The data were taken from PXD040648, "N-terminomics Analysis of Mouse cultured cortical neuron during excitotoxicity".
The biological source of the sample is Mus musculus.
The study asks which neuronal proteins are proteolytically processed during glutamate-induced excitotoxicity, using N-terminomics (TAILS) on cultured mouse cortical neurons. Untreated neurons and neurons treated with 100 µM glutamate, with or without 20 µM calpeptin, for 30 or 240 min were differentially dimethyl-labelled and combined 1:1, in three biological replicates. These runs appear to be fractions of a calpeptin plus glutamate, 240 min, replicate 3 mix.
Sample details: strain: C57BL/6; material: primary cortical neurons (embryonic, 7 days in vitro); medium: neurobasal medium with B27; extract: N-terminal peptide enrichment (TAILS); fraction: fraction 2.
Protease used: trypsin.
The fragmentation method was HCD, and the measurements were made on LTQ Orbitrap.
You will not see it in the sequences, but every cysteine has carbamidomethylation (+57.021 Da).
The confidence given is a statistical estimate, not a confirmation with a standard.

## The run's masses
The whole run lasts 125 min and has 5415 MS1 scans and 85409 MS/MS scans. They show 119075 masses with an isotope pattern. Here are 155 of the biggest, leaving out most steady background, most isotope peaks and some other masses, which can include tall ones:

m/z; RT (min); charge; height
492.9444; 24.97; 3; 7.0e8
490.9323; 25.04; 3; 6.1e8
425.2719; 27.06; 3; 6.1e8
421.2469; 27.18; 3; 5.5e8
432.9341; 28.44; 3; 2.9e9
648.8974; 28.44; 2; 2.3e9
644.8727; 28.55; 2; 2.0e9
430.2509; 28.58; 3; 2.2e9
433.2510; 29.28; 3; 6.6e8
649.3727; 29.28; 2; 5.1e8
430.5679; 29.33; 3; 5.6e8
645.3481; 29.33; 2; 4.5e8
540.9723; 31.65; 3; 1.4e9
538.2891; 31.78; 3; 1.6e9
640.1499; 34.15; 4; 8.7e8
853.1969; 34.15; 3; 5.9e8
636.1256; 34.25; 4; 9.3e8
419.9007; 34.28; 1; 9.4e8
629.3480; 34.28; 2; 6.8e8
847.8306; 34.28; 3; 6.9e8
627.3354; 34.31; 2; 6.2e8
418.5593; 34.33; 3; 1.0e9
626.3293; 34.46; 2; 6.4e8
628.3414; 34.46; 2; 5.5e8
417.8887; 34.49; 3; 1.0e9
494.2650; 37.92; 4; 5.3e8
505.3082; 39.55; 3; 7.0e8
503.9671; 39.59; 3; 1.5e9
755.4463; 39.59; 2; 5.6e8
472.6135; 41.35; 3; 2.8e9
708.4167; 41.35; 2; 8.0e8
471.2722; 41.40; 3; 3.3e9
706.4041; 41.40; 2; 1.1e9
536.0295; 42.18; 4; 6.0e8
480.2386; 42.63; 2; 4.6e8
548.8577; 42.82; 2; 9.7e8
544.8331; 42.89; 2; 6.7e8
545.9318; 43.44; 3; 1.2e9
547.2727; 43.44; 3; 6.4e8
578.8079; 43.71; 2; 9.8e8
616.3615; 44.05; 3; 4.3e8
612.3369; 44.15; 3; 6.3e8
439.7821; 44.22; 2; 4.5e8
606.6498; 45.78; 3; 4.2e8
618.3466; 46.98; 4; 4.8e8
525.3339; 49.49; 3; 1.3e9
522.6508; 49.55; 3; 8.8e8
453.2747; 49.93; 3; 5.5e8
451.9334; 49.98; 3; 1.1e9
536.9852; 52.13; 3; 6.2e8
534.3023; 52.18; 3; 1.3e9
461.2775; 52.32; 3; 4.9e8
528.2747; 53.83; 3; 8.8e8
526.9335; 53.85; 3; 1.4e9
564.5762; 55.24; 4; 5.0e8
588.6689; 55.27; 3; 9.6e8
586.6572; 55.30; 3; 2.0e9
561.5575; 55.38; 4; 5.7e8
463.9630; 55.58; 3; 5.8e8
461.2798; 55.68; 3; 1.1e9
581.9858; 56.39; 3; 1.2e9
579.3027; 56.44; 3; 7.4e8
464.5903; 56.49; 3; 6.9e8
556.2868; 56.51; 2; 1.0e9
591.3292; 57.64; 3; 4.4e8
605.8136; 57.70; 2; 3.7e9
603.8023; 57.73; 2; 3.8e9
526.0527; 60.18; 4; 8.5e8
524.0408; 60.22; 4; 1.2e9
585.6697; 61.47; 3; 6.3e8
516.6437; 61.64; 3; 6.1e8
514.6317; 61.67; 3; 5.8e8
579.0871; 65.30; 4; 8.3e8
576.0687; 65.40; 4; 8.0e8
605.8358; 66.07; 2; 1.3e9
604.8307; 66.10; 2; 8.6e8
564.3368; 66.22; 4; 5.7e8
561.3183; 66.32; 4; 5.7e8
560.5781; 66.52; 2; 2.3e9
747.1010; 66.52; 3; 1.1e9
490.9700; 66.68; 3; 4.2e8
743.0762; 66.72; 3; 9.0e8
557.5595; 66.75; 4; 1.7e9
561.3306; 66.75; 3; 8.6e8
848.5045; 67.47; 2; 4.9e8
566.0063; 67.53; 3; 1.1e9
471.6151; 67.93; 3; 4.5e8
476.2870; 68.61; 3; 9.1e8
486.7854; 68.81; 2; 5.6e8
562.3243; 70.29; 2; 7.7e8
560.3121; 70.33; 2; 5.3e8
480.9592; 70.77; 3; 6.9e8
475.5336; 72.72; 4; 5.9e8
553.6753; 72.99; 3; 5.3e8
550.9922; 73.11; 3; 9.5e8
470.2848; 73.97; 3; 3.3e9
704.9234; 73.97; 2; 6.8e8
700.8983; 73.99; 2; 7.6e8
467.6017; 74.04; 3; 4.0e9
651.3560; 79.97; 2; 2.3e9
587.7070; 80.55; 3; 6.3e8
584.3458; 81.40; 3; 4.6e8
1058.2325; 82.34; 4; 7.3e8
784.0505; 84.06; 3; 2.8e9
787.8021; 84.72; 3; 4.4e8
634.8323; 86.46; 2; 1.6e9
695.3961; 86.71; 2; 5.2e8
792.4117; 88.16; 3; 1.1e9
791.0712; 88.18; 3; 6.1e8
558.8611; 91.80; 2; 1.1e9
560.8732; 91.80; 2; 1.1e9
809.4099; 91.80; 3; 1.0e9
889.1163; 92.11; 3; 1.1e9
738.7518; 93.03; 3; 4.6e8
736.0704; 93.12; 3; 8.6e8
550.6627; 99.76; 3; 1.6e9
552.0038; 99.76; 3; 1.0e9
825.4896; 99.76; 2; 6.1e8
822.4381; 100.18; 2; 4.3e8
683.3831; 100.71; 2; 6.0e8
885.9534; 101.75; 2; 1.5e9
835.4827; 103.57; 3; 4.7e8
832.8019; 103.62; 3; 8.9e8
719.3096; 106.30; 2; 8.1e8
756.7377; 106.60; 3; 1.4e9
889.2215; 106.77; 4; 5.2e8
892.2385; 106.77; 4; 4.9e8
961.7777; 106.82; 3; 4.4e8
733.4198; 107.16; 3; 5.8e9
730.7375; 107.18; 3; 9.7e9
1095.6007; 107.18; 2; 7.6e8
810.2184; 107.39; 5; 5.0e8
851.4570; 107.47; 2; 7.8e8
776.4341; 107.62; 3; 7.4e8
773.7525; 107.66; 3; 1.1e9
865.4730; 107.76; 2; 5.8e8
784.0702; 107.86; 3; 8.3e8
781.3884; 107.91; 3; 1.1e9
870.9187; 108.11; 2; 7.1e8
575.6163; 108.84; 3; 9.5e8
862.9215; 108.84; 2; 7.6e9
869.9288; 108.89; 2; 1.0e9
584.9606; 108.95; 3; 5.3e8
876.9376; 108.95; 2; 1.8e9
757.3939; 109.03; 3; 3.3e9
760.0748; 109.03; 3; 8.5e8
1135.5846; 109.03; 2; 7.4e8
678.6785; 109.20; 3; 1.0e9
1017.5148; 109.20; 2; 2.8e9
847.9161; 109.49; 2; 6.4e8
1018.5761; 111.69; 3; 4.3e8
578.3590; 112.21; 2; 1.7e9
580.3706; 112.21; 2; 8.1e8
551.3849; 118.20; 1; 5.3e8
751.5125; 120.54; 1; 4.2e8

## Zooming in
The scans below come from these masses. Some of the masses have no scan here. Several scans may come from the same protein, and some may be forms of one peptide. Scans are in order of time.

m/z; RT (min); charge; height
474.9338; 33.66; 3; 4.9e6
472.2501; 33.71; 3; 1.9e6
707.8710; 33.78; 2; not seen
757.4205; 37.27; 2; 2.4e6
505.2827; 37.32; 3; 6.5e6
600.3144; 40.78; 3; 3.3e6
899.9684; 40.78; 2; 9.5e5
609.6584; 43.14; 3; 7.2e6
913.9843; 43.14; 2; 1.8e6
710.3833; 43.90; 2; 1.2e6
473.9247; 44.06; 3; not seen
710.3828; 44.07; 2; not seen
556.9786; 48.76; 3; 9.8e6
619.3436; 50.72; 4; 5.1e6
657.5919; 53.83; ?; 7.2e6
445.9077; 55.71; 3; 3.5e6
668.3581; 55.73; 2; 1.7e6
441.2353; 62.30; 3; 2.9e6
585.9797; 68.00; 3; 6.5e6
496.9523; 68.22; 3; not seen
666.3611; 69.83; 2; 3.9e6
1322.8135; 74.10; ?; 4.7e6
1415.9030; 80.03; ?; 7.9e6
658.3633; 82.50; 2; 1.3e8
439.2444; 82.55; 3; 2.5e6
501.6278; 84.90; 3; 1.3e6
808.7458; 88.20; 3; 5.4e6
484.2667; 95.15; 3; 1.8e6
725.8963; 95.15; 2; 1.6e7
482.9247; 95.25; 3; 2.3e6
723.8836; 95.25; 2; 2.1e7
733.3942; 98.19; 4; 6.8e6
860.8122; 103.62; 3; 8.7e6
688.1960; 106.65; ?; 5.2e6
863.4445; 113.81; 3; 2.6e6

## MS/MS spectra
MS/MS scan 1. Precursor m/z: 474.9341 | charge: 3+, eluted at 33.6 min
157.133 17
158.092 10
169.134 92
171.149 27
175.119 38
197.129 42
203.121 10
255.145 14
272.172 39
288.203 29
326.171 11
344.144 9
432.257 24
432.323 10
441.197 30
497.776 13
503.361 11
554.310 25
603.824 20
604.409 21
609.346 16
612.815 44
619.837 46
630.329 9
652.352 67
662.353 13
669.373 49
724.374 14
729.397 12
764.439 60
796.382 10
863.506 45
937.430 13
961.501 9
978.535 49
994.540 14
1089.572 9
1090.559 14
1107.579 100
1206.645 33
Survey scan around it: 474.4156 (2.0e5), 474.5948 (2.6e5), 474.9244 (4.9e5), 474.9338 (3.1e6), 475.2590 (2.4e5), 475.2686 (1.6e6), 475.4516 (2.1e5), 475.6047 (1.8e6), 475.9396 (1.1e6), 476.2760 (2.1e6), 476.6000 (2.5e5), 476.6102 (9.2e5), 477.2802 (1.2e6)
Fragment assignments:
175.119 y1 +R
272.172 y2 +P
432.323 y3 +K[Dimethyl:2H(4)]
503.361 y4 +A
604.409 y5 +T
764.439 y6 +C
863.506 y7 +V
432.257 y7++
978.535 y8 +D
1107.579 y9 +E
1206.645 y10 +V
603.824 y10++
652.352 y11++ +P
158.092 y1-NH3
255.145 y2-NH3
961.501 y8-NH3
1089.572 y9-H2O
1090.559 y9-NH3
169.134 internal-PV-CO
197.129 internal-PV
326.171 internal-PVE
344.144 internal-VED
441.197 internal-PVED
Ranked matches:
1) [Dimethyl:2H(4)]-SPVEDVCTAK[Dimethyl:2H(4)]PR: 90%
From: Antithrombin-III (SERPINC1, P41361, Bos taurus), a common contaminant

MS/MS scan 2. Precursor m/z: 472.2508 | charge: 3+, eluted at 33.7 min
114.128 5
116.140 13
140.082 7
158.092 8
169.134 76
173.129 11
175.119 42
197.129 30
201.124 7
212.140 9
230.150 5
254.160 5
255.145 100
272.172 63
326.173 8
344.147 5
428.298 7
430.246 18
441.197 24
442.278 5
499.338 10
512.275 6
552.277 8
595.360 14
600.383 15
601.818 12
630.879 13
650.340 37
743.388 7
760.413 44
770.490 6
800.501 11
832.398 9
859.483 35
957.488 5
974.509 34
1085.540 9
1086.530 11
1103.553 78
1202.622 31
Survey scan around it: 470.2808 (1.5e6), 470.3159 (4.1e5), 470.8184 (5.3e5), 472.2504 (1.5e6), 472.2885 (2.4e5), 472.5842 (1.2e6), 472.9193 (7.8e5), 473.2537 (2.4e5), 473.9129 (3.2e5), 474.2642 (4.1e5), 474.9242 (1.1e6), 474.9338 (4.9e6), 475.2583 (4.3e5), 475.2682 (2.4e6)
Fragment assignments:
175.119 y1 +R
272.172 y2 +P
428.298 y3 +K[Dimethyl]
499.338 y4 +A
600.383 y5 +T
760.413 y6 +C
859.483 y7 +V
430.246 y7++
974.509 y8 +D
1103.553 y9 +E
552.277 y9++
1202.622 y10 +V
601.818 y10++
650.340 y11++ +P
158.092 y1-NH3
254.160 y2-H2O
255.145 y2-NH3
743.388 y6-NH3
957.488 y8-NH3
1085.540 y9-H2O
1086.530 y9-NH3
169.134 internal-PV-CO
197.129 internal-PV
326.173 internal-PVE
344.147 internal-VED
441.197 internal-PVED
Ranked matches:
1) [Dimethyl]-SPVEDVCTAK[Dimethyl]PR: 90%
From: Antithrombin-III (SERPINC1, P41361, Bos taurus), a common contaminant

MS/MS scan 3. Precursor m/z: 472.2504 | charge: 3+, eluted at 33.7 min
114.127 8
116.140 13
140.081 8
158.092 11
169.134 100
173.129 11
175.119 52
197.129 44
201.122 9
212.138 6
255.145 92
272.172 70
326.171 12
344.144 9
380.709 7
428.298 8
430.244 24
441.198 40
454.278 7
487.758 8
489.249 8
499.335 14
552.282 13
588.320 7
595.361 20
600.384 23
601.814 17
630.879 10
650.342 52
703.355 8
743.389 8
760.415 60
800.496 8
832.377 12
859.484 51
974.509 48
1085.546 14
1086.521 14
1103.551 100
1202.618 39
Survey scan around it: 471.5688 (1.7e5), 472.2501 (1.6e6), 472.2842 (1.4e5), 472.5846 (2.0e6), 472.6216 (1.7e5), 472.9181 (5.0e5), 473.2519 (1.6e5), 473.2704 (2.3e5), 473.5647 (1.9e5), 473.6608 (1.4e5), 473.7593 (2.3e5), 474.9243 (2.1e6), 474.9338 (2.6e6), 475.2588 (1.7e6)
Same precursor as scan 2 and at about the same time. Shared peaks include that scan's y7, y7++, y8, y9, y9++, y10, y10++ and y11++.
Fragment assignments:
175.119 y1 +R
272.172 y2 +P
428.298 y3 +K[Dimethyl]
499.335 y4 +A
600.384 y5 +T
760.415 y6 +C
380.709 y6++
859.484 y7 +V
430.244 y7++
974.509 y8 +D
487.758 y8++
1103.551 y9 +E
552.282 y9++
1202.618 y10 +V
601.814 y10++
650.342 y11++ +P
158.092 y1-NH3
255.145 y2-NH3
743.389 y6-NH3
1085.546 y9-H2O
1086.521 y9-NH3
169.134 internal-PV-CO
197.129 internal-PV
326.171 internal-PVE
344.144 internal-VED
441.198 internal-PVED
489.249 internal-CTAK[Dimethyl]
Ranked matches:
1) [Dimethyl]-SPVEDVCTAK[Dimethyl]PR: 90%
From: Antithrombin-III (SERPINC1, P41361, Bos taurus), a common contaminant

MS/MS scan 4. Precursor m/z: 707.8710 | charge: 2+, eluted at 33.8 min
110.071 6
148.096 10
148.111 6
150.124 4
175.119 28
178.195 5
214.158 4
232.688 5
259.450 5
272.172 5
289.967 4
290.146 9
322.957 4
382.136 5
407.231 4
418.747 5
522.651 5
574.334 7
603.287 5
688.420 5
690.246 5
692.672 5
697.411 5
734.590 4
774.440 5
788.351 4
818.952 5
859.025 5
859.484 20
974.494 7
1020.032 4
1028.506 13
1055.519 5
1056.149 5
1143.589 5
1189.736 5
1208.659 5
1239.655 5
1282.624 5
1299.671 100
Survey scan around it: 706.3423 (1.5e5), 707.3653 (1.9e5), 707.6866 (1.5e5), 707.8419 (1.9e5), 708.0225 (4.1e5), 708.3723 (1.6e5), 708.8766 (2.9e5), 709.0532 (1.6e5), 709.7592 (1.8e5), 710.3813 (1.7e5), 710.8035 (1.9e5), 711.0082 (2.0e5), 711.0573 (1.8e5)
Fragment assignments:
175.119 y1 +R
272.172 y2 +P
859.484 y7
974.494 y8 +D
1299.671 y11 +PVE
Ranked matches:
1) [Dimethyl]-SPVEDVCTAK[Dimethyl]PR: 40%
From: Antithrombin-III (SERPINC1, P41361, Bos taurus), a common contaminant, if the peptide is right

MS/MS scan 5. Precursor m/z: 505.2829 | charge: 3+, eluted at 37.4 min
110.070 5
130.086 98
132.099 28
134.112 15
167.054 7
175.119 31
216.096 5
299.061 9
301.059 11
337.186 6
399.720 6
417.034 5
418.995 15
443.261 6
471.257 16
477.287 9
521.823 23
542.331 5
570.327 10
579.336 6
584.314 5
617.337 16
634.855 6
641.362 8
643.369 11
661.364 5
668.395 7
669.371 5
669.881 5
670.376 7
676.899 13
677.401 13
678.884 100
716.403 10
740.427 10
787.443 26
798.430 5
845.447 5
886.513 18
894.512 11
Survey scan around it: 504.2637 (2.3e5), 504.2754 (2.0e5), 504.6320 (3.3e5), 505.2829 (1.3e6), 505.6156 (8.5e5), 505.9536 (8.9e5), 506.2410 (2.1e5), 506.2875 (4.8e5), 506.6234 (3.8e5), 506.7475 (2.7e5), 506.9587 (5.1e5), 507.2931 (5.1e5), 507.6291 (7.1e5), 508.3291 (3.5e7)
Fragment assignments:
175.119 y1 +R
617.337 y5
716.403 y6 +V
787.443 y7 +A
886.513 y8 +V
521.823 y9++ +K[Dimethyl]
579.336 y10++ +D
643.369 y11++ +Q
678.884 y12++ +A
798.430 b7
399.720 b7++
570.327 y10-H2O++
634.855 y11-NH3++
669.881 y12-H2O++
661.364 b12-H2O++
130.086 a1
216.096 internal-SQ
471.257 internal-AQDK[Dimethyl]
670.376 y12-H2O++ M+1
Ranked matches:
1) [Dimethyl]-EAQDK[Dimethyl]VAVLSQNR: 90%
From: Acetyl-CoA acetyltransferase, cytosolic (Acat2, Q8CAY6)

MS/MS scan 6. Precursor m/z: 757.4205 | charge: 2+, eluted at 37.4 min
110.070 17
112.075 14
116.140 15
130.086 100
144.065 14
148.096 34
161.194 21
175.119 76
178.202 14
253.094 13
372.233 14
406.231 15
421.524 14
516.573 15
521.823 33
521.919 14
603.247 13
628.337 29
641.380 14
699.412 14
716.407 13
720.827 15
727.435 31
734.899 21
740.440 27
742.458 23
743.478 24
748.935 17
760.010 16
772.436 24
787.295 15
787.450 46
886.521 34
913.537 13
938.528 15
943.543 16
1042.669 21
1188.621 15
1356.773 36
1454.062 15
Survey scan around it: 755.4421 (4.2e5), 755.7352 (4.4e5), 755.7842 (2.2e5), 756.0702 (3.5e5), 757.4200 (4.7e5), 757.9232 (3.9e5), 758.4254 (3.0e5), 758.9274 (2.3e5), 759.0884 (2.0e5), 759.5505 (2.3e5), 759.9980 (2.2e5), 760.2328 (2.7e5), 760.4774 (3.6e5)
The same neutral mass as scan 5, at another charge and at about the same time. Shared peaks include that scan's y1, y6, y7, y8 and y9++.
Fragment assignments:
175.119 y1 +R
716.407 y6
787.450 y7 +A
886.521 y8 +V
521.823 y9++ +K[Dimethyl]
1356.773 y12 +AQD
628.337 b5
130.086 a1
Ranked matches:
1) [Dimethyl]-EAQDK[Dimethyl]VAVLSQNR: 90%
From: Acetyl-CoA acetyltransferase, cytosolic (Acat2, Q8CAY6)

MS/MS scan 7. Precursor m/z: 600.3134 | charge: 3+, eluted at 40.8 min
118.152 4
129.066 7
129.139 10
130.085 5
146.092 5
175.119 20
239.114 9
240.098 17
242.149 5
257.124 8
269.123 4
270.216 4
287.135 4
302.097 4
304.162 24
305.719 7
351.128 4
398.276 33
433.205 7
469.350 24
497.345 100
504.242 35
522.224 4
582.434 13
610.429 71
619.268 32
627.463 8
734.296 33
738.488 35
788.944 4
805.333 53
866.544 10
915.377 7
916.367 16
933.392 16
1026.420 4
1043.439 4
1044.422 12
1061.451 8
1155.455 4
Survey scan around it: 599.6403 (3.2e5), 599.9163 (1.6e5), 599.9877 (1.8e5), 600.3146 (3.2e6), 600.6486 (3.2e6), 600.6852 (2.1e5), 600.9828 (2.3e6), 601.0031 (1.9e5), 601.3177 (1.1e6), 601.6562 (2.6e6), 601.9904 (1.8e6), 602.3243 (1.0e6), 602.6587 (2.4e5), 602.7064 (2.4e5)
Fragment assignments:
175.119 y1 +R
304.162 y2 +E
433.205 y3 +E
504.242 y4 +A
619.268 y5 +D
734.296 y6 +D
805.333 y7 +A
933.392 y8 +Q
1061.451 y9 +Q
270.216 b2 +K[Dimethyl]I
398.276 b3 +Q
497.345 b4 +V
610.429 b5 +L
305.719 b5++
738.488 b6 +Q
866.544 b7 +Q
287.135 y2-NH3
915.377 y8-H2O
916.367 y8-NH3
1043.439 y9-H2O
1044.422 y9-NH3
522.224 y9-H2O++
129.139 a1
469.350 a4
582.434 a5
242.149 internal-IQ
257.124 internal-QQ
302.097 internal-ADD
Ranked matches:
1) K[Dimethyl]IQVLQQQADDAEER: 80%
2) [Dimethyl]-KIQVLQQQADDAEER: 10%
From: a variant or close relative of Tropomyosin 1, alpha (Tpm1, E9Q455)

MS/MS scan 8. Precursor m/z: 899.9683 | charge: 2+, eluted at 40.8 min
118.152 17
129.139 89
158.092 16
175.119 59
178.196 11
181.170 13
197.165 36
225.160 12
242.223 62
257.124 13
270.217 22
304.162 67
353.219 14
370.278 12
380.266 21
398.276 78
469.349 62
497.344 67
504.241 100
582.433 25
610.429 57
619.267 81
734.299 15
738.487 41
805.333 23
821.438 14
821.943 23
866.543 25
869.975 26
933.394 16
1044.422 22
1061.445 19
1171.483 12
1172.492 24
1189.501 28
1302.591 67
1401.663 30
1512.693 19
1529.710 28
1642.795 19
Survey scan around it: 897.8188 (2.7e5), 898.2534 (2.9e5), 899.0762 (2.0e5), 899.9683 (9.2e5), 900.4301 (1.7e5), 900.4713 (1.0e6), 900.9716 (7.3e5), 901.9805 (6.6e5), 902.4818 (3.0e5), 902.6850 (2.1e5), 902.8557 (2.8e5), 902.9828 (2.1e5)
Fragment assignments:
175.119 y1 +R
304.162 y2 +E
504.241 y4 +AE
619.267 y5 +D
734.299 y6 +D
805.333 y7 +A
933.394 y8 +Q
1061.445 y9 +Q
1189.501 y10 +Q
1302.591 y11 +L
1401.663 y12 +V
1529.710 y13 +Q
1642.795 y14 +I
270.217 b2 +K[Dimethyl]I
398.276 b3 +Q
497.344 b4 +V
610.429 b5 +L
738.487 b6 +Q
866.543 b7 +Q
158.092 y1-NH3
1044.422 y9-NH3
1171.483 y10-H2O
1172.492 y10-NH3
1512.693 y13-NH3
380.266 b3-H2O
129.139 a1
242.223 a2
370.278 a3
469.349 a4
582.433 a5
257.124 internal-QQ
Ranked matches:
1) K[Dimethyl]IQVLQQQADDAEER: 75%
2) [Dimethyl]-KIQVLQQQADDAEER: 15%
From: a variant or close relative of Tropomyosin 1, alpha (Tpm1, E9Q455)

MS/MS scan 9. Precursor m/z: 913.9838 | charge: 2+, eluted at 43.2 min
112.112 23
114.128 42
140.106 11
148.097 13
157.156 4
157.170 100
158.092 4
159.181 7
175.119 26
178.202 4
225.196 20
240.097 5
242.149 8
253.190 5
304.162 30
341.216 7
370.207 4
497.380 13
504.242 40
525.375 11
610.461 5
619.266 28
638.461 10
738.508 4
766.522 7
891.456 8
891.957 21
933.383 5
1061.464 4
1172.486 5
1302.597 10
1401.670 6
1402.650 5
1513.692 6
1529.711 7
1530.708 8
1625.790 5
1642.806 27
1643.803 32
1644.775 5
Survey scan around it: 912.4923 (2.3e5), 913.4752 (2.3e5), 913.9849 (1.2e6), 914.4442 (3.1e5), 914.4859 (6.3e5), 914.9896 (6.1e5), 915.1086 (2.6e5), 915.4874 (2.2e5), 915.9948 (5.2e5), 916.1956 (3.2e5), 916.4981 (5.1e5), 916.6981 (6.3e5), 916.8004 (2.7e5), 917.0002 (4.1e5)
Fragment assignments:
175.119 y1 +R
304.162 y2 +E
504.242 y4 +AE
619.266 y5 +D
933.383 y8 +QAD
1061.464 y9 +Q
1302.597 y11 +LQ
1401.670 y12 +V
1529.711 y13 +Q
1642.806 y14 +I
525.375 b4
638.461 b5 +L
766.522 b6 +Q
158.092 y1-NH3
1172.486 y10-NH3
1625.790 y14-NH3
157.170 a1
497.380 a4
242.149 internal-IQ
341.216 internal-IQV
370.207 internal-LQQ
1530.708 y13 M+1
1643.803 y14 M+1
Ranked matches:
1) [Dimethyl]-K[Dimethyl]IQVLQQQADDAEER: 90%
From: a variant or close relative of Tropomyosin 1, alpha (Tpm1, E9Q455)

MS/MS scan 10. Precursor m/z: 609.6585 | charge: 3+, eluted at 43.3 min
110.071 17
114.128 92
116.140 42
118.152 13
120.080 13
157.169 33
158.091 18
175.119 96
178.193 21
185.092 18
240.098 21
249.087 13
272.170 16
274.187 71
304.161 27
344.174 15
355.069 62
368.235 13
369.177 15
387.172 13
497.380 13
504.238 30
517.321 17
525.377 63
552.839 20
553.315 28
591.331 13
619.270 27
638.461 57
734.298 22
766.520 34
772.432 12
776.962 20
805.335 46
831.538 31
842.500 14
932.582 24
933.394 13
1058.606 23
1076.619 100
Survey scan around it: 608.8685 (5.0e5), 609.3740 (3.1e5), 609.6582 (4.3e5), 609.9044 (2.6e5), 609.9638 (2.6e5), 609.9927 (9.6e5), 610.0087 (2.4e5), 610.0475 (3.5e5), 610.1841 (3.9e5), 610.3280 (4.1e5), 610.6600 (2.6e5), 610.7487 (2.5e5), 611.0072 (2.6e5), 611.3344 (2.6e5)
Same neutral mass as scan 9, in a different charge state and at about the same time. Shared peaks include scan 9's b4, b5, b6, y1, y2, y4, y5 and y8.
Fragment assignments:
175.119 y1 +R
304.161 y2 +E
504.238 y4 +AE
619.270 y5 +D
734.298 y6 +D
805.335 y7 +A
933.394 y8 +Q
525.377 b4
638.461 b5 +L
766.520 b6 +Q
158.091 y1-NH3
157.169 a1
497.380 a4
Ranked matches:
1) [Dimethyl]-K[Dimethyl]IQVLQQQADDAEER: 90%
From: a variant or close relative of Tropomyosin 1, alpha (Tpm1, E9Q455)

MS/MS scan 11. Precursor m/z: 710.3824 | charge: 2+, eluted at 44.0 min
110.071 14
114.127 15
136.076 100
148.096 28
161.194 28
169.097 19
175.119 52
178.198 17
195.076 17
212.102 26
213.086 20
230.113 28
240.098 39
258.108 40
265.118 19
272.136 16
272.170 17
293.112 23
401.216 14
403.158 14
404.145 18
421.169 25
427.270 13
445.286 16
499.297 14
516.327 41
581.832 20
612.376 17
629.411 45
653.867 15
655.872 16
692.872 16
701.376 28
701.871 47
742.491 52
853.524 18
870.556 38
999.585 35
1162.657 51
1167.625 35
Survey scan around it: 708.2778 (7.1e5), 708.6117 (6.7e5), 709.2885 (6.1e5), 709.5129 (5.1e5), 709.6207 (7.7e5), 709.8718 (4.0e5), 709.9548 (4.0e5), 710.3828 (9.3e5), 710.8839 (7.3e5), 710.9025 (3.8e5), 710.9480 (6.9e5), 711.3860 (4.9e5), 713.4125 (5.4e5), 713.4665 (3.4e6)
Fragment assignments:
175.119 y1 +R
445.286 y3 +K[Dimethyl]N
516.327 y4 +A
629.411 y5 +I
742.491 y6 +L
870.556 y7 +Q
999.585 y8 +E
1162.657 y9 +Y
581.832 y9++
258.108 b2 +QE
421.169 b3 +Y
272.136 y2-NH3
499.297 y4-NH3
612.376 y5-NH3
853.524 y7-NH3
427.270 y7-NH3++
240.098 b2-H2O
403.158 b3-H2O
404.145 b3-NH3
230.113 a2
701.376 precursor-H2O++
701.871 precursor-NH3++
265.118 internal-EY-CO
293.112 internal-EY
136.076 immonium Y
Ranked matches:
1) QEYEQLIAK[Dimethyl]NR: 90%
From: Keratin, type I cytoskeletal 9 (KRT9, P35527, Homo sapiens) (or a close relative), a common contaminant

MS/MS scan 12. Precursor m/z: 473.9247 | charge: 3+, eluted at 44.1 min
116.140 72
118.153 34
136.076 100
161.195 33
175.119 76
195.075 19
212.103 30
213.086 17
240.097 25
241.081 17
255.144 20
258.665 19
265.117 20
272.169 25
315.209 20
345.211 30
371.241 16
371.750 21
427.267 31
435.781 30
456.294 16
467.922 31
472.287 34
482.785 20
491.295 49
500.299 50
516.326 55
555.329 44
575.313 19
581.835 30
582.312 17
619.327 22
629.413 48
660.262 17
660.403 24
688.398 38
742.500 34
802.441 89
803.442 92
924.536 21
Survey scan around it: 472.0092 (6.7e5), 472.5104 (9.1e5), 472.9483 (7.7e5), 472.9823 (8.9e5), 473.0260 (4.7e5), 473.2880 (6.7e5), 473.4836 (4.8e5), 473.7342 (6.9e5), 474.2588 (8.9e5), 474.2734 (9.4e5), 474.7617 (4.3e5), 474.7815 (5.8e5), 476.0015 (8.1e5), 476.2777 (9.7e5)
The same neutral mass as scan 11, at another charge and at about the same time. Recurring here: that scan's y1, y4, y5, y6 and y9++.
Fragment assignments:
175.119 y1 +R
516.326 y4 +AK[Dimethyl]N
258.665 y4++
629.413 y5 +I
315.209 y5++
742.500 y6 +L
371.750 y6++
435.781 y7++ +Q
500.299 y8++ +E
581.835 y9++ +Y
427.267 y7-NH3++
491.295 y8-H2O++
240.097 b2-H2O
241.081 b2-NH3
660.262 b5-H2O
467.922 precursor-H2O+++
136.076 immonium Y
Ranked matches:
1) QEYEQLIAK[Dimethyl]NR: 85%
From: Keratin, type I cytoskeletal 9 (KRT9, P35527, Homo sapiens) (or a close relative), a common contaminant

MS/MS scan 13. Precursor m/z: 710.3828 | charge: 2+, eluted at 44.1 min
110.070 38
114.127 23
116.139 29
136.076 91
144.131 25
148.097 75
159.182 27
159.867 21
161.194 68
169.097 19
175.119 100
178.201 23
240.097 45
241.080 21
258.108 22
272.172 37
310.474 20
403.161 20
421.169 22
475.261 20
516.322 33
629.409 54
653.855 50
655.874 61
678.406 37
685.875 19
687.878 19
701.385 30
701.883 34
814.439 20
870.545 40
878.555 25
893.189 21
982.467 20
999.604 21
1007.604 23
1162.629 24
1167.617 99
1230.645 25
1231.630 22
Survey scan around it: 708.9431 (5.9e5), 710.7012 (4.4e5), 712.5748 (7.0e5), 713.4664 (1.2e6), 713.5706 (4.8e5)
The same precursor as scan 11 and at about the same time. Shared peaks include scan 11's b2, b3, y1, y4, y5, y7 and y8.
Fragment assignments:
175.119 y1 +R
516.322 y4 +AK[Dimethyl]N
629.409 y5 +I
870.545 y7 +QL
999.604 y8 +E
258.108 b2 +QE
421.169 b3 +Y
240.097 b2-H2O
241.080 b2-NH3
403.161 b3-H2O
701.385 precursor-H2O++
701.883 precursor-NH3++
136.076 immonium Y
Ranked matches:
1) QEYEQLIAK[Dimethyl]NR: 85%
From: Keratin, type I cytoskeletal 9 (KRT9, P35527, Homo sapiens) (or a close relative), a common contaminant

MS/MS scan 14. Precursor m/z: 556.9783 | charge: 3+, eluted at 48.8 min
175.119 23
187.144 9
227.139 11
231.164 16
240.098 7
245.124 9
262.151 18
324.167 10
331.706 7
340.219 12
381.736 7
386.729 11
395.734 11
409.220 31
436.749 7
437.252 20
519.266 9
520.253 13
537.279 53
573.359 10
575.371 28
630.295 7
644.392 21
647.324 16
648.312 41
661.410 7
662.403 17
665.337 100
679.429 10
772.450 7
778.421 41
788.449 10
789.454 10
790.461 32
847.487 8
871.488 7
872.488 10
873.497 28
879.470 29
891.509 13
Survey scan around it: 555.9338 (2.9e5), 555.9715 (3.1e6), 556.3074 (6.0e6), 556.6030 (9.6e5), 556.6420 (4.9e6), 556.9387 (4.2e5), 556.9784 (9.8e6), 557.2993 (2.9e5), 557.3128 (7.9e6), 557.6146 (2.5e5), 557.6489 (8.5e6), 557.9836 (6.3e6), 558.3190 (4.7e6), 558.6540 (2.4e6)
Fragment assignments:
175.119 y1 +R
644.392 y5
772.450 y6 +Q
386.729 y6++
240.098 b2-NH3
879.470 b7-NH3
Ranked matches:
1) QQLERQIQELRAR via the M+1 peak: 15%
2) QQLERQ[Deamidated]IQELRAR: 10%
3) QQ[Deamidated]LERQIQELRAR: 10%
4) Q[Deamidated]QLERQIQELRAR: 5%
From: Myosin-14 (Myh14, Q6URW6), if the peptide is right

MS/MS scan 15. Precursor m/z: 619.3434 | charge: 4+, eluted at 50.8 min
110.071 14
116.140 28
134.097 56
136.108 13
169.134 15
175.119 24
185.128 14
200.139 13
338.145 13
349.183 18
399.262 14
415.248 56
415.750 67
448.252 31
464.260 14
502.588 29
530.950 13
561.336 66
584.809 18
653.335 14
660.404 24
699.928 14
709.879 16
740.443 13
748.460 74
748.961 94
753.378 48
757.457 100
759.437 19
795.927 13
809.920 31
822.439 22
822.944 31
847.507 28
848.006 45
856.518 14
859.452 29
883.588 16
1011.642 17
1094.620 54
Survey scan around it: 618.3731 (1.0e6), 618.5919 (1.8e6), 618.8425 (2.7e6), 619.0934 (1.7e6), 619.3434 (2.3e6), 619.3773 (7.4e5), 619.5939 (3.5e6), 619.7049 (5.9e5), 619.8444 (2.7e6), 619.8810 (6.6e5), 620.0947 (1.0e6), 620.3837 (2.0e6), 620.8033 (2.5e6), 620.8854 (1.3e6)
Fragment assignments:
175.119 y1 +R
349.183 y3 +SS
448.252 y4 +V
561.336 y5 +L
660.404 y6 +V
757.457 y7 +P
856.518 y8 +V
338.145 b3 +AEH
753.378 b13++
502.588 b13+++
809.920 b14++ +I
859.452 b15++ +V
399.262 internal-K[Dimethyl]EI
110.071 immonium H
Ranked matches:
1) AEHAQK[Dimethyl]AGHFDK[Dimethyl]EIVPVLVSSR: 35%
From: Acetyl-CoA acetyltransferase, cytosolic (Acat2, Q8CAY6), if the peptide is right

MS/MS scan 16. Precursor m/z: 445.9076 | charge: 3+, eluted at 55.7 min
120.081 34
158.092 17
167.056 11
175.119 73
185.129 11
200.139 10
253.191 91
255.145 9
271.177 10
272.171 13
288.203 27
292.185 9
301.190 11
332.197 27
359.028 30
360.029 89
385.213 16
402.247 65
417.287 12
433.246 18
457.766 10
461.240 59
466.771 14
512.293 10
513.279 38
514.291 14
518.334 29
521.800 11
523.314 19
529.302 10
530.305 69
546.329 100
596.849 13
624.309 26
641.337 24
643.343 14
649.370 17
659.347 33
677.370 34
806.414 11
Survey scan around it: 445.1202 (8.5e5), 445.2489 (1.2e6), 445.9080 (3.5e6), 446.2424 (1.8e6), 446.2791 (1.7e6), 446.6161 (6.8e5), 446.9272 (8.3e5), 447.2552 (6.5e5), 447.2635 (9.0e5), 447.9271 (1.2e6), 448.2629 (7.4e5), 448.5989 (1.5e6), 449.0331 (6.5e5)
Fragment assignments:
175.119 y1 +R
288.203 y2 +L
402.247 y3 +N
530.305 y4 +Q
659.347 y5 +E
417.287 b3 +IK[Dimethyl]F
546.329 b4 +E
677.370 b5 +M
806.414 b6 +E
158.092 y1-NH3
271.177 y2-NH3
512.293 y4-H2O
513.279 y4-NH3
641.337 y5-H2O
253.191 b2-NH3
200.139 b3-H2O++
529.302 b4-NH3
518.334 a4
649.370 a5
433.246 internal-K[Dimethyl]FE
120.081 immonium F
Ranked matches:
1) IK[Dimethyl]FEMEQNLR: 85%
From: Keratin, type I cytoskeletal 9 (KRT9, P35527, Homo sapiens) (or a close relative), a common contaminant

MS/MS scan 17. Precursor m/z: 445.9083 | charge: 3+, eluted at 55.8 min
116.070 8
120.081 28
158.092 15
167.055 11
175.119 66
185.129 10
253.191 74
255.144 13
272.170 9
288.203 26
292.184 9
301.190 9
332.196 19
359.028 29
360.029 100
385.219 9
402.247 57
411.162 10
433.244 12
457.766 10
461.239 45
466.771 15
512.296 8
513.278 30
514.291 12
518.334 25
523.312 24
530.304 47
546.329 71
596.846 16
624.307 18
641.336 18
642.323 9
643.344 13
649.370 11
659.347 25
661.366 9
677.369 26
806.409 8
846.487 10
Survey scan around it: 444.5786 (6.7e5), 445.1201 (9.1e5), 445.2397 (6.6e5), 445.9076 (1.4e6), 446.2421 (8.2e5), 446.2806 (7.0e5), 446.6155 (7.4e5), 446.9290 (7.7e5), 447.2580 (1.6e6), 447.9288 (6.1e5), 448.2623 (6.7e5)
The same precursor as scan 16 and at about the same time. Shared peaks include that scan's b4, b5, b6, y1, y2, y3, y4 and y5.
Fragment assignments:
175.119 y1 +R
288.203 y2 +L
402.247 y3 +N
530.304 y4 +Q
659.347 y5 +E
546.329 b4
677.369 b5 +M
806.409 b6 +E
158.092 y1-NH3
385.219 y3-NH3
512.296 y4-H2O
513.278 y4-NH3
641.336 y5-H2O
642.323 y5-NH3
253.191 b2-NH3
518.334 a4
649.370 a5
433.244 internal-K[Dimethyl]FE
120.081 immonium F
Ranked matches:
1) IK[Dimethyl]FEMEQNLR: 85%
From: Keratin, type I cytoskeletal 9 (KRT9, P35527, Homo sapiens) (or a close relative), a common contaminant

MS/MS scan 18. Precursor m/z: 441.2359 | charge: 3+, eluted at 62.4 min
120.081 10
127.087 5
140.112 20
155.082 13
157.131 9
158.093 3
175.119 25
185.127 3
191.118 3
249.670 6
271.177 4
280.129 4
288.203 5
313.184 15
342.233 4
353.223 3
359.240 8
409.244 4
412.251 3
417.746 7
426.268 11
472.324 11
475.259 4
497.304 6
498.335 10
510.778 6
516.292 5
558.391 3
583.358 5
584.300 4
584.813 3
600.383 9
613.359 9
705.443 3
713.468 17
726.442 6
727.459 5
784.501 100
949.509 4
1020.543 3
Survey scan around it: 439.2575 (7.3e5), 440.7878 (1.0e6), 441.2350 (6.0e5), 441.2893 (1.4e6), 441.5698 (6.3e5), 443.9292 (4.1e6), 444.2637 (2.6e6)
Fragment assignments:
175.119 y1 +R
288.203 y2 +L
705.443 y5 +NFK[Dimethyl]
353.223 y5++
417.746 y6++ +E
949.509 y7 +D
475.259 y7++
1020.543 y8 +A
510.778 y8++
155.082 b2 +GP
158.093 y1-NH3
271.177 y2-NH3
127.087 a2
120.081 immonium F
Ranked matches:
1) GPFADENFK[Dimethyl]LR: 85%
From: Peptidyl-prolyl cis-trans isomerase H (Ppih, Q9D868)

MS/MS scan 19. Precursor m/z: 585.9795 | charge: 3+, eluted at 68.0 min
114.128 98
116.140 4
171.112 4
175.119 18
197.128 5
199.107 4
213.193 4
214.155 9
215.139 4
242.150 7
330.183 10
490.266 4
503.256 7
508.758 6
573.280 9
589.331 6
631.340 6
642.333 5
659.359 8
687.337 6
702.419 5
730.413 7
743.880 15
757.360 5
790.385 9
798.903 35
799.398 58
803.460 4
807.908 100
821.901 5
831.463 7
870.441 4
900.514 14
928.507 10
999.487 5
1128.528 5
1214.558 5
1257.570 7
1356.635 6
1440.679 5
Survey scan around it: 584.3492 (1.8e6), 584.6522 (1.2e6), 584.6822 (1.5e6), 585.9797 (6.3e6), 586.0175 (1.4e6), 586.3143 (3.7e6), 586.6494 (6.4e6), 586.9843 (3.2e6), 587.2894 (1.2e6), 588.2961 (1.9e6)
Fragment assignments:
175.119 y1 +R
503.256 y4 +AQE
659.359 y5 +R
330.183 y5++
508.758 y8++ +ELD
573.280 y9++ +E
687.337 y11++ +VE
743.880 y12++ +L
807.908 y13++ +Q
642.333 y5-NH3
757.360 y6-NH3
870.441 y7-NH3
999.487 y8-NH3
1128.528 y9-NH3
1257.570 y10-NH3
1356.635 y11-NH3
798.903 y13-H2O++
799.398 y13-NH3++
114.128 a1
214.155 internal-QL-CO
242.150 internal-QL
Ranked matches:
1) [Dimethyl]-IQLVEEELDRAQER: 90%
From: Tropomyosin 1, alpha (Tpm1, E9Q455) (or a close relative)

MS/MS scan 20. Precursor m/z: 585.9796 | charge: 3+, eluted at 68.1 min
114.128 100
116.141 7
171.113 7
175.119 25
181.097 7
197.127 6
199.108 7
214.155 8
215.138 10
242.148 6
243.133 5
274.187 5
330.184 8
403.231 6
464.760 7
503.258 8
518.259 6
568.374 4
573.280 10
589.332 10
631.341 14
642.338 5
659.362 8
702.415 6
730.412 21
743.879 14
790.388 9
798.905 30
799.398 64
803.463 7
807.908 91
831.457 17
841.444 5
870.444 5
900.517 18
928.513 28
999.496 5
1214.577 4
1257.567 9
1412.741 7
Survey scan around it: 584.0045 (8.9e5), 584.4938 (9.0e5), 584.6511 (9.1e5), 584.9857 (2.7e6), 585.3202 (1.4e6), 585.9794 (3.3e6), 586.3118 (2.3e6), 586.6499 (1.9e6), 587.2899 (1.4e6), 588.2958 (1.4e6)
Fragment assignments:
175.119 y1 +R
503.258 y4 +AQE
659.362 y5 +R
330.184 y5++
573.280 y9++
743.879 y12++ +LVE
807.908 y13++ +Q
642.338 y5-NH3
870.444 y7-NH3
999.496 y8-NH3
1257.567 y10-NH3
798.905 y13-H2O++
799.398 y13-NH3++
114.128 a1
214.155 internal-QL-CO
215.138 internal-EL-CO
242.148 internal-QL
243.133 internal-EL
Ranked matches:
1) [Dimethyl]-IQLVEEELDRAQER: 40%
From: Tropomyosin 1, alpha (Tpm1, E9Q455) (or a close relative), if the peptide is right

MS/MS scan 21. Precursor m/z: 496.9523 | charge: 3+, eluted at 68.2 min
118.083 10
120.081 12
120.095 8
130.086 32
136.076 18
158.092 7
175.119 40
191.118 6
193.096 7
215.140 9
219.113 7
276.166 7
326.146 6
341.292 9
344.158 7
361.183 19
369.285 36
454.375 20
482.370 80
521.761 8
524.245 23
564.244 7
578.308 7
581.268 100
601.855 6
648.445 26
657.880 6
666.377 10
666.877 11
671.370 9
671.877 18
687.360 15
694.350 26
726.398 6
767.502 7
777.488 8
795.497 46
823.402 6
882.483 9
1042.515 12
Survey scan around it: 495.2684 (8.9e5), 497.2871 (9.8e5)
Fragment assignments:
175.119 y1 +R
361.183 y3 +GE
524.245 y4 +Y
581.268 y5 +G
694.350 y6 +L
823.402 y7 +E
369.285 b3 +K[Dimethyl]LV
482.370 b4 +I
795.497 b7 +PSE
158.092 y1-NH3
344.158 y3-NH3
564.244 y5-NH3
648.445 b6-H2O
777.488 b7-H2O
341.292 a3
454.375 a4
767.502 a7
136.076 immonium Y
Ranked matches:
1) K[Dimethyl]LVIPSELGYGER: 80%
From: Peptidyl-prolyl cis-trans isomerase FKBP2 (Fkbp2, P45878), if the peptide is right

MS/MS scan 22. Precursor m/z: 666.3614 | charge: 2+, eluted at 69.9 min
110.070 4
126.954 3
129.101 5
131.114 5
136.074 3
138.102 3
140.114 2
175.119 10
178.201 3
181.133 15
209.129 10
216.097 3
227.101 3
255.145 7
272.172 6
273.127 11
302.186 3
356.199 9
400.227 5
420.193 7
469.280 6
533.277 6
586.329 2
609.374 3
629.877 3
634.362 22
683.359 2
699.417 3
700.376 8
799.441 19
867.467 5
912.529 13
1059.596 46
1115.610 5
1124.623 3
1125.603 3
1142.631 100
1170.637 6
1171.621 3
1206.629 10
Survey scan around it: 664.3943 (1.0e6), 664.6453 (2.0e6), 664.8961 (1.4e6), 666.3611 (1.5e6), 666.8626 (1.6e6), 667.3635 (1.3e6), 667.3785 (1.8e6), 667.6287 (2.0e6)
Fragment assignments:
175.119 y1 +R
272.172 y2 +P
586.329 y5 +TNV
700.376 y6 +N
799.441 y7 +V
400.227 y7++
912.529 y8 +I
1059.596 y9 +F
1206.629 y10 +M[Oxidation]
273.127 b2 +[Dimethyl]-PM[Oxidation]
420.193 b3 +F
533.277 b4 +I
255.145 y2-NH3
1142.631 y10-CH4SO
209.129 b2-CH4SO
356.199 b3-CH4SO
469.280 b4-CH4SO
634.362 precursor-CH4SO++
Ranked matches:
1) [Dimethyl]-PM[Oxidation]FIVNTNVPR: 90%
From: Macrophage migration inhibitory factor (Mif, P34884)

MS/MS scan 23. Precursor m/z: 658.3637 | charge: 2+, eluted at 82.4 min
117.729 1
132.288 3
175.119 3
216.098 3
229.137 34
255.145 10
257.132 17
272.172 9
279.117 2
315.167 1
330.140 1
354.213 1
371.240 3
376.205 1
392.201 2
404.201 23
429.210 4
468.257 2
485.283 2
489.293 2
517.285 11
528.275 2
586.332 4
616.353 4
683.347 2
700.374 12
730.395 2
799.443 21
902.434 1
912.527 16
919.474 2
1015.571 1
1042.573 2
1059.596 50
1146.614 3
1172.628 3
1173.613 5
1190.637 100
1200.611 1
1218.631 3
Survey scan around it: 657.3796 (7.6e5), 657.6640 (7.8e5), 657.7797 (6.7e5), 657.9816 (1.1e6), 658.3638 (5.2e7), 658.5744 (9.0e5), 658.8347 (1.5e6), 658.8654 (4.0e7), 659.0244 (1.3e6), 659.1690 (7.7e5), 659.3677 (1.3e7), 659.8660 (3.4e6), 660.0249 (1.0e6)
Against scan 22, the neutral mass is about 16.00 Da lighter. Recurring here: scan 22's y1, y2, y5, y6, y7, y8 and y9. Shifted by that mass: that scan's b2 to 257.132, b3 to 404.201, b4 to 517.285, y10 to 1190.637.
Fragment assignments:
175.119 y1 +R
272.172 y2 +P
371.240 y3 +V
485.283 y4 +N
586.332 y5 +T
700.374 y6 +N
799.443 y7 +V
912.527 y8 +I
1059.596 y9 +F
1190.637 y10 +M
257.132 b2 +[Dimethyl]-PM
404.201 b3 +F
517.285 b4 +I
616.353 b5 +V
730.395 b6 +N
255.145 y2-NH3
354.213 y3-NH3
468.257 y4-NH3
683.347 y6-NH3
1042.573 y9-NH3
1172.628 y10-H2O
1173.613 y10-NH3
229.137 a2
376.205 a3
489.293 a4
216.098 internal-NT
279.117 internal-MF
315.167 internal-VNT
330.140 internal-NTN
392.201 internal-MFI
429.210 internal-VNTN
Ranked matches:
1) [Dimethyl]-PMFIVNTNVPR: 90%
From: Macrophage migration inhibitory factor (Mif, P34884)

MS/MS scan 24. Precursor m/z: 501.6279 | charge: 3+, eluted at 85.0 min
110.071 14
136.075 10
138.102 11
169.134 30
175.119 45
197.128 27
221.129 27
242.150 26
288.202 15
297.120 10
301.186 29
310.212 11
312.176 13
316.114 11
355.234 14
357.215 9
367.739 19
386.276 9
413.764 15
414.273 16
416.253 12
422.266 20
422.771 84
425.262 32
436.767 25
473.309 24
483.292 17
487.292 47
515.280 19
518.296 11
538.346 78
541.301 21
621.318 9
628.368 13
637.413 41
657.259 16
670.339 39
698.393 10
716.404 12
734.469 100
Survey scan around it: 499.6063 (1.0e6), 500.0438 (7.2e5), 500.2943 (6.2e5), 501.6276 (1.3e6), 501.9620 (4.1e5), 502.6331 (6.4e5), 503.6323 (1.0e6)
Fragment assignments: no assignments
Ranked matches: no confident match

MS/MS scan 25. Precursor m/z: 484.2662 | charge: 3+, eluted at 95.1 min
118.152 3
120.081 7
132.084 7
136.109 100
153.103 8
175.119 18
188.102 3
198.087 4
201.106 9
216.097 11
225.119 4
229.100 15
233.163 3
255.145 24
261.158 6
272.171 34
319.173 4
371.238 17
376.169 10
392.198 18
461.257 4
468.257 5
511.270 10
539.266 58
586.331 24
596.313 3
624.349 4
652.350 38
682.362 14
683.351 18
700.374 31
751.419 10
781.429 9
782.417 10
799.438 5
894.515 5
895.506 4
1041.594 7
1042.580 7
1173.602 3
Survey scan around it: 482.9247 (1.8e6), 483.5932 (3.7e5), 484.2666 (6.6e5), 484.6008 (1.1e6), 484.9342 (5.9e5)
Compared with scan 23, the neutral mass is about 135.06 Da heavier. Shared peaks include scan 23's y1, y2, y3, y5, y6 and y7. Moved by the same mass: that scan's b2 to 392.198 (b3 here), b3 to 539.266 (b4 here), b4 to 652.350 (b5 here), b5 to 751.419 (b6 here).
Fragment assignments:
175.119 y1 +R
272.171 y2 +P
371.238 y3 +V
586.331 y5 +TN
700.374 y6 +N
799.438 y7 +V
261.158 b2 +[Dimethyl:2H(4)]-MP
392.198 b3 +M
539.266 b4 +F
652.350 b5 +I
751.419 b6 +V
255.145 y2-NH3
468.257 y4-NH3
682.362 y6-H2O
683.351 y6-NH3
781.429 y7-H2O
782.417 y7-NH3
894.515 y8-H2O
895.506 y8-NH3
1041.594 y9-H2O
1173.602 y10-NH3
136.109 a1
233.163 a2
511.270 a4
188.102 internal-NT-CO
198.087 internal-NT-H2O
201.106 internal-PM-CO
216.097 internal-NT
229.100 internal-PM
376.169 internal-PMF
120.081 immonium F
Ranked matches:
1) [Dimethyl:2H(4)]-MPMFIVNTNVPR: 90%
From: Macrophage migration inhibitory factor (Mif, P34884)

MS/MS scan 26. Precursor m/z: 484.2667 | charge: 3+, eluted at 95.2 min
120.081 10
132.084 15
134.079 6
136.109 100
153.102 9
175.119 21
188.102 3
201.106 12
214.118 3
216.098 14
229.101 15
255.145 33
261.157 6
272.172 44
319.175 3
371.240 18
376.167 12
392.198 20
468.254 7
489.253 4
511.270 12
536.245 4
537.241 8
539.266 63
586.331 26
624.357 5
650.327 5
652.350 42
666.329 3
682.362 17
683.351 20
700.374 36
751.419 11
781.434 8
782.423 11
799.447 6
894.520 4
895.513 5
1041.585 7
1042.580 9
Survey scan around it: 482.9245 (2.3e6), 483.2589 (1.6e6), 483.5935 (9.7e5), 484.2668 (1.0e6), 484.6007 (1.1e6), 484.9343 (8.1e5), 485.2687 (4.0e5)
The same precursor as scan 25 and at about the same time. Recurring here: that scan's b5, b6, y1, y2, y3, y5, y6 and y7.
Fragment assignments:
175.119 y1 +R
272.172 y2 +P
371.240 y3 +V
586.331 y5 +TN
700.374 y6 +N
799.447 y7 +V
261.157 b2 +[Dimethyl:2H(4)]-MP
392.198 b3 +M
539.266 b4 +F
652.350 b5 +I
751.419 b6 +V
255.145 y2-NH3
468.254 y4-NH3
682.362 y6-H2O
683.351 y6-NH3
781.434 y7-H2O
782.423 y7-NH3
894.520 y8-H2O
1041.585 y9-H2O
136.109 a1
511.270 a4
624.357 a5
188.102 internal-NT-CO
201.106 internal-PM-CO
214.118 internal-VN
216.098 internal-NT
229.101 internal-PM
376.167 internal-PMF
489.253 internal-PMFI
120.081 immonium F
1042.580 y9-H2O M+1
Ranked matches:
1) [Dimethyl:2H(4)]-MPMFIVNTNVPR: 90%
From: Macrophage migration inhibitory factor (Mif, P34884)

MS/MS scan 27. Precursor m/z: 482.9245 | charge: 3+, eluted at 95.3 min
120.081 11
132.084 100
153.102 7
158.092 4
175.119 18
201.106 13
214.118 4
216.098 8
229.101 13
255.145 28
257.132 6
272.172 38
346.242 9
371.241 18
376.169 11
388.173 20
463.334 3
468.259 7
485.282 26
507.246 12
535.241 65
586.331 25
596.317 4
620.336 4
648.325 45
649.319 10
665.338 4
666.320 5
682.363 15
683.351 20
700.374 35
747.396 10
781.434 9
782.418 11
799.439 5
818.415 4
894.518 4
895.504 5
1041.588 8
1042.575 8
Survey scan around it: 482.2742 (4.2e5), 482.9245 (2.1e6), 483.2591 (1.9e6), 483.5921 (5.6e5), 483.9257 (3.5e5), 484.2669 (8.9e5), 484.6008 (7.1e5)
Compared with scan 23, the neutral mass is about 131.04 Da heavier. The peaks in common include scan 23's y1, y2, y3, y4, y5, y6 and y7. Moved by the same mass: scan 23's b2 to 388.173 (b3 here), b3 to 535.241 (b4 here), b4 to 648.325 (b5 here), b5 to 747.396 (b6 here).
Fragment assignments:
175.119 y1 +R
272.172 y2 +P
371.241 y3 +V
485.282 y4 +N
586.331 y5 +T
700.374 y6 +N
799.439 y7 +V
257.132 b2 +[Dimethyl]-MP
388.173 b3 +M
535.241 b4 +F
648.325 b5 +I
747.396 b6 +V
158.092 y1-NH3
255.145 y2-NH3
468.259 y4-NH3
682.363 y6-H2O
683.351 y6-NH3
781.434 y7-H2O
782.418 y7-NH3
894.518 y8-H2O
895.504 y8-NH3
1041.588 y9-H2O
1042.575 y9-NH3
132.084 a1
507.246 a4
201.106 internal-PM-CO
214.118 internal-VN
216.098 internal-NT
229.101 internal-PM
376.169 internal-PMF
120.081 immonium F
Ranked matches:
1) [Dimethyl]-MPMFIVNTNVPR: 90%
From: Macrophage migration inhibitory factor (Mif, P34884)

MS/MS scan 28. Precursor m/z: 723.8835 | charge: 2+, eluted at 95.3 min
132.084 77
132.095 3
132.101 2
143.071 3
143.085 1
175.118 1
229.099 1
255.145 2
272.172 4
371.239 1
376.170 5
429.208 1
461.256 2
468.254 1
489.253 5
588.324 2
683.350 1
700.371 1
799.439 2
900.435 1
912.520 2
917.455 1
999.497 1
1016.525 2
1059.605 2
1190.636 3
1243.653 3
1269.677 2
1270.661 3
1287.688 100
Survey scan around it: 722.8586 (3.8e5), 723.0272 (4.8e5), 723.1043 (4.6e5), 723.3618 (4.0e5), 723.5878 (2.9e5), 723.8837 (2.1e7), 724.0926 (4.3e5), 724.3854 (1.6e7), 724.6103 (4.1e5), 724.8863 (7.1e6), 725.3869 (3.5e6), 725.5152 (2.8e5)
Same neutral mass as scan 27, in a different charge state and at about the same time. Recurring here: that scan's y1, y2, y3, y6 and y7.
Fragment assignments:
175.118 y1 +R
272.172 y2 +P
371.239 y3 +V
700.371 y6 +NTN
799.439 y7 +V
912.520 y8 +I
1059.605 y9 +F
1190.636 y10 +M
1287.688 y11 +P
255.145 y2-NH3
468.254 y4-NH3
683.350 y6-NH3
1269.677 y11-H2O
1270.661 y11-NH3
132.084 a1
229.099 internal-PM
376.170 internal-PMF
429.208 internal-VNTN
489.253 internal-PMFI
Ranked matches:
1) [Dimethyl]-MPMFIVNTNVPR: 90%
From: Macrophage migration inhibitory factor (Mif, P34884)

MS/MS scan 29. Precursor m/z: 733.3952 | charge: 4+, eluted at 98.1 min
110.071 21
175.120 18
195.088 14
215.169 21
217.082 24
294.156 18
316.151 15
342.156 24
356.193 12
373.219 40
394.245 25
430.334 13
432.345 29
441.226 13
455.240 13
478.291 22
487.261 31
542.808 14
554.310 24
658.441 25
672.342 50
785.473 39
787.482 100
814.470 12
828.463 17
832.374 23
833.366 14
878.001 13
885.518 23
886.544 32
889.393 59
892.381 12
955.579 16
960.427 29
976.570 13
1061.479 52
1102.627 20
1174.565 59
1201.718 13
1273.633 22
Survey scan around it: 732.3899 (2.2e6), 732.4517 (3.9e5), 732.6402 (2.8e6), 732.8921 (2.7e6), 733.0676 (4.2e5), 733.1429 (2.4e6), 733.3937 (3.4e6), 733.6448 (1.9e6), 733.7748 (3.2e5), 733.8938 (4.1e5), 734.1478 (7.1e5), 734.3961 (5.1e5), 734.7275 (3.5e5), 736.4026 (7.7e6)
Fragment assignments:
175.120 y1 +R
373.219 y3 +PT
487.261 y4 +N
672.342 y6 +GQ
832.374 y7 +C
889.393 y8 +G
960.427 y9 +A
1061.479 y10 +T
1174.565 y11 +L
1273.633 y12 +V
356.193 y3-NH3
195.088 internal-GH
217.082 internal-SE
294.156 internal-GHV
316.151 internal-EVS
342.156 internal-FGH
441.226 internal-FGHV
455.240 internal-IFGH
110.071 immonium H
Ranked matches:
1) [Dimethyl:2H(4)]-AK[Dimethyl:2H(4)]VAPEEVSEVIFGHVLTAGCGQNPTR: 40%
From: Acetyl-CoA acetyltransferase, cytosolic (Acat2, Q8CAY6), if the peptide is right

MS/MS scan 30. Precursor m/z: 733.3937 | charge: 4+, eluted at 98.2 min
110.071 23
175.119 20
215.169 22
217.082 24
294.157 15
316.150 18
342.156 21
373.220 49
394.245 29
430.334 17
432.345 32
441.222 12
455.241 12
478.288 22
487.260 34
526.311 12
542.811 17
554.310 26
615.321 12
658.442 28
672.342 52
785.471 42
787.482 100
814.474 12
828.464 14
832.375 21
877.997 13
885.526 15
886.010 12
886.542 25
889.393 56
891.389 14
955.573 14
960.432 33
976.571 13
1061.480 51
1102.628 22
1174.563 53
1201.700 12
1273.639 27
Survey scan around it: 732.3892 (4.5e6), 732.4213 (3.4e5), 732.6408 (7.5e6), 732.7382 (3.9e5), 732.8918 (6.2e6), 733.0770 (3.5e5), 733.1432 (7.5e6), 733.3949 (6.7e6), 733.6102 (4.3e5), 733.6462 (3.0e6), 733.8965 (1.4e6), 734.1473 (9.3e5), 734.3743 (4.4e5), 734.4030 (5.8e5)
Fragment assignments:
175.119 y1 +R
373.220 y3 +PT
487.260 y4 +N
615.321 y5 +Q
672.342 y6 +G
832.375 y7 +C
889.393 y8 +G
960.432 y9 +A
1061.480 y10 +T
1174.563 y11 +L
1273.639 y12 +V
217.082 internal-SE
294.157 internal-GHV
316.150 internal-EVS
342.156 internal-FGH
441.222 internal-FGHV
455.241 internal-IFGH
110.071 immonium H
Ranked matches:
1) [Dimethyl:2H(4)]-AK[Dimethyl:2H(4)]VAPEEVSEVIFGHVLTAGCGQNPTR: 40%
From: Acetyl-CoA acetyltransferase, cytosolic (Acat2, Q8CAY6), if the peptide is right

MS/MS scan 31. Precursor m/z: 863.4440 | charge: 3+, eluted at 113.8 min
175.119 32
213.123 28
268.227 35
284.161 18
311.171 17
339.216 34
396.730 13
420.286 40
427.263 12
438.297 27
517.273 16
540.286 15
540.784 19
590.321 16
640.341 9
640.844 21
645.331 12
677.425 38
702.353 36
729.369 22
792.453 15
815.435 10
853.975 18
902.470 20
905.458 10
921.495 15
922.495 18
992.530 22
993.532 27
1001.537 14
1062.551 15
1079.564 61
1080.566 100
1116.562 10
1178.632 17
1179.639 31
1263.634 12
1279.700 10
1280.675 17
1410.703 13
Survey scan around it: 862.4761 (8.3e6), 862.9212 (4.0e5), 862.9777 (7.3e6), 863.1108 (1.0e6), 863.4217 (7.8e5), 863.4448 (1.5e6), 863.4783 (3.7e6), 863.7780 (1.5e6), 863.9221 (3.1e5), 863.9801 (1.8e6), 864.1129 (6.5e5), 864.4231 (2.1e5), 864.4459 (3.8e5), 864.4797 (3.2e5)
Fragment assignments: no assignments
Ranked matches: unidentified

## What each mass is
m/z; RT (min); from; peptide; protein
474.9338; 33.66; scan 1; [Dimethyl:2H(4)]-SPVEDVCTAK[Dimethyl:2H(4)]PR; SERPINC1 of Bos taurus, a contaminant
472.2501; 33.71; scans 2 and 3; [Dimethyl]-SPVEDVCTAK[Dimethyl]PR; SERPINC1 of Bos taurus, a contaminant
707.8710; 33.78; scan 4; [Dimethyl]-SPVEDVCTAK[Dimethyl]PR (only a guess); SERPINC1 of Bos taurus, a contaminant, if the peptide is right
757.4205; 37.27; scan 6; [Dimethyl]-EAQDK[Dimethyl]VAVLSQNR; Acat2
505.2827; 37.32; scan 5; [Dimethyl]-EAQDK[Dimethyl]VAVLSQNR; Acat2
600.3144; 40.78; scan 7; K[Dimethyl]IQVLQQQADDAEER (site uncertain); a variant or close relative of Tpm1
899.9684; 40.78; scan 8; K[Dimethyl]IQVLQQQADDAEER (site uncertain); a variant or close relative of Tpm1
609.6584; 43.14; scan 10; [Dimethyl]-K[Dimethyl]IQVLQQQADDAEER; a variant or close relative of Tpm1
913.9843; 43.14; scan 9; [Dimethyl]-K[Dimethyl]IQVLQQQADDAEER; a variant or close relative of Tpm1
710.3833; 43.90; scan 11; QEYEQLIAK[Dimethyl]NR; KRT9 of Homo sapiens (or a close relative), a contaminant
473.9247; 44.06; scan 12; QEYEQLIAK[Dimethyl]NR; KRT9 of Homo sapiens (or a close relative), a contaminant
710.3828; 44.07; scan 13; QEYEQLIAK[Dimethyl]NR; KRT9 of Homo sapiens (or a close relative), a contaminant
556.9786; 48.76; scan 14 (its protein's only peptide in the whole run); QQLERQIQELRAR via the M+1 peak (only a guess); Myh14, if the peptide is right (rests on one peptide)
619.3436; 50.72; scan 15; AEHAQK[Dimethyl]AGHFDK[Dimethyl]EIVPVLVSSR (only a guess); Acat2, if the peptide is right
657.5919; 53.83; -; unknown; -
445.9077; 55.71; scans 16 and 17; IK[Dimethyl]FEMEQNLR; KRT9 of Homo sapiens (or a close relative), a contaminant
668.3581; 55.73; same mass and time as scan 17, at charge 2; IK[Dimethyl]FEMEQNLR; KRT9 of Homo sapiens (or a close relative), a contaminant
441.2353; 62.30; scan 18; GPFADENFK[Dimethyl]LR; Ppih
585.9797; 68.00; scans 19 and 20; [Dimethyl]-IQLVEEELDRAQER; Tpm1 (or a close relative)
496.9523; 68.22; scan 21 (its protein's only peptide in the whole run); K[Dimethyl]LVIPSELGYGER (uncertain); Fkbp2, if the peptide is right (rests on one peptide)
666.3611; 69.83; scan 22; [Dimethyl]-PM[Oxidation]FIVNTNVPR; Mif
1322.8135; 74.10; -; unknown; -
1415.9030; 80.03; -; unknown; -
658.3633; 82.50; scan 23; [Dimethyl]-PMFIVNTNVPR; Mif
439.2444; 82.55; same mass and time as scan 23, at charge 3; [Dimethyl]-PMFIVNTNVPR; Mif
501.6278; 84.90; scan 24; unknown; -
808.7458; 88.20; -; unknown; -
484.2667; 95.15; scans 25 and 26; [Dimethyl:2H(4)]-MPMFIVNTNVPR; Mif
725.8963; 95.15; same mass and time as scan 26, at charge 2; [Dimethyl:2H(4)]-MPMFIVNTNVPR; Mif
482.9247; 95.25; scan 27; [Dimethyl]-MPMFIVNTNVPR; Mif
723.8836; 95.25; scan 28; [Dimethyl]-MPMFIVNTNVPR; Mif
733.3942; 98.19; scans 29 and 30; [Dimethyl:2H(4)]-AK[Dimethyl:2H(4)]VAPEEVSEVIFGHVLTAGCGQNPTR (only a guess); Acat2, if the peptide is right
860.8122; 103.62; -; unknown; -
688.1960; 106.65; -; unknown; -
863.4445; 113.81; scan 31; unknown; -

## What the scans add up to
- Scans 7, 8, 9, 10 and 19: 2 peptides of Tropomyosin 1, alpha (Tpm1, E9Q455) or of its close relatives. Scan 20 may belong here too.
- Scans 11, 12, 13, 16 and 17: 2 peptides of Keratin, type I cytoskeletal 9 (KRT9, P35527, Homo sapiens), a common contaminant. These scans cover residues 241-250 and 328-338 of its 623 residues.
- Scans 22, 23, 25, 26, 27 and 28: 2 peptides of Macrophage migration inhibitory factor (Mif, P34884). These scans cover residues 1-12 of its 115 residues.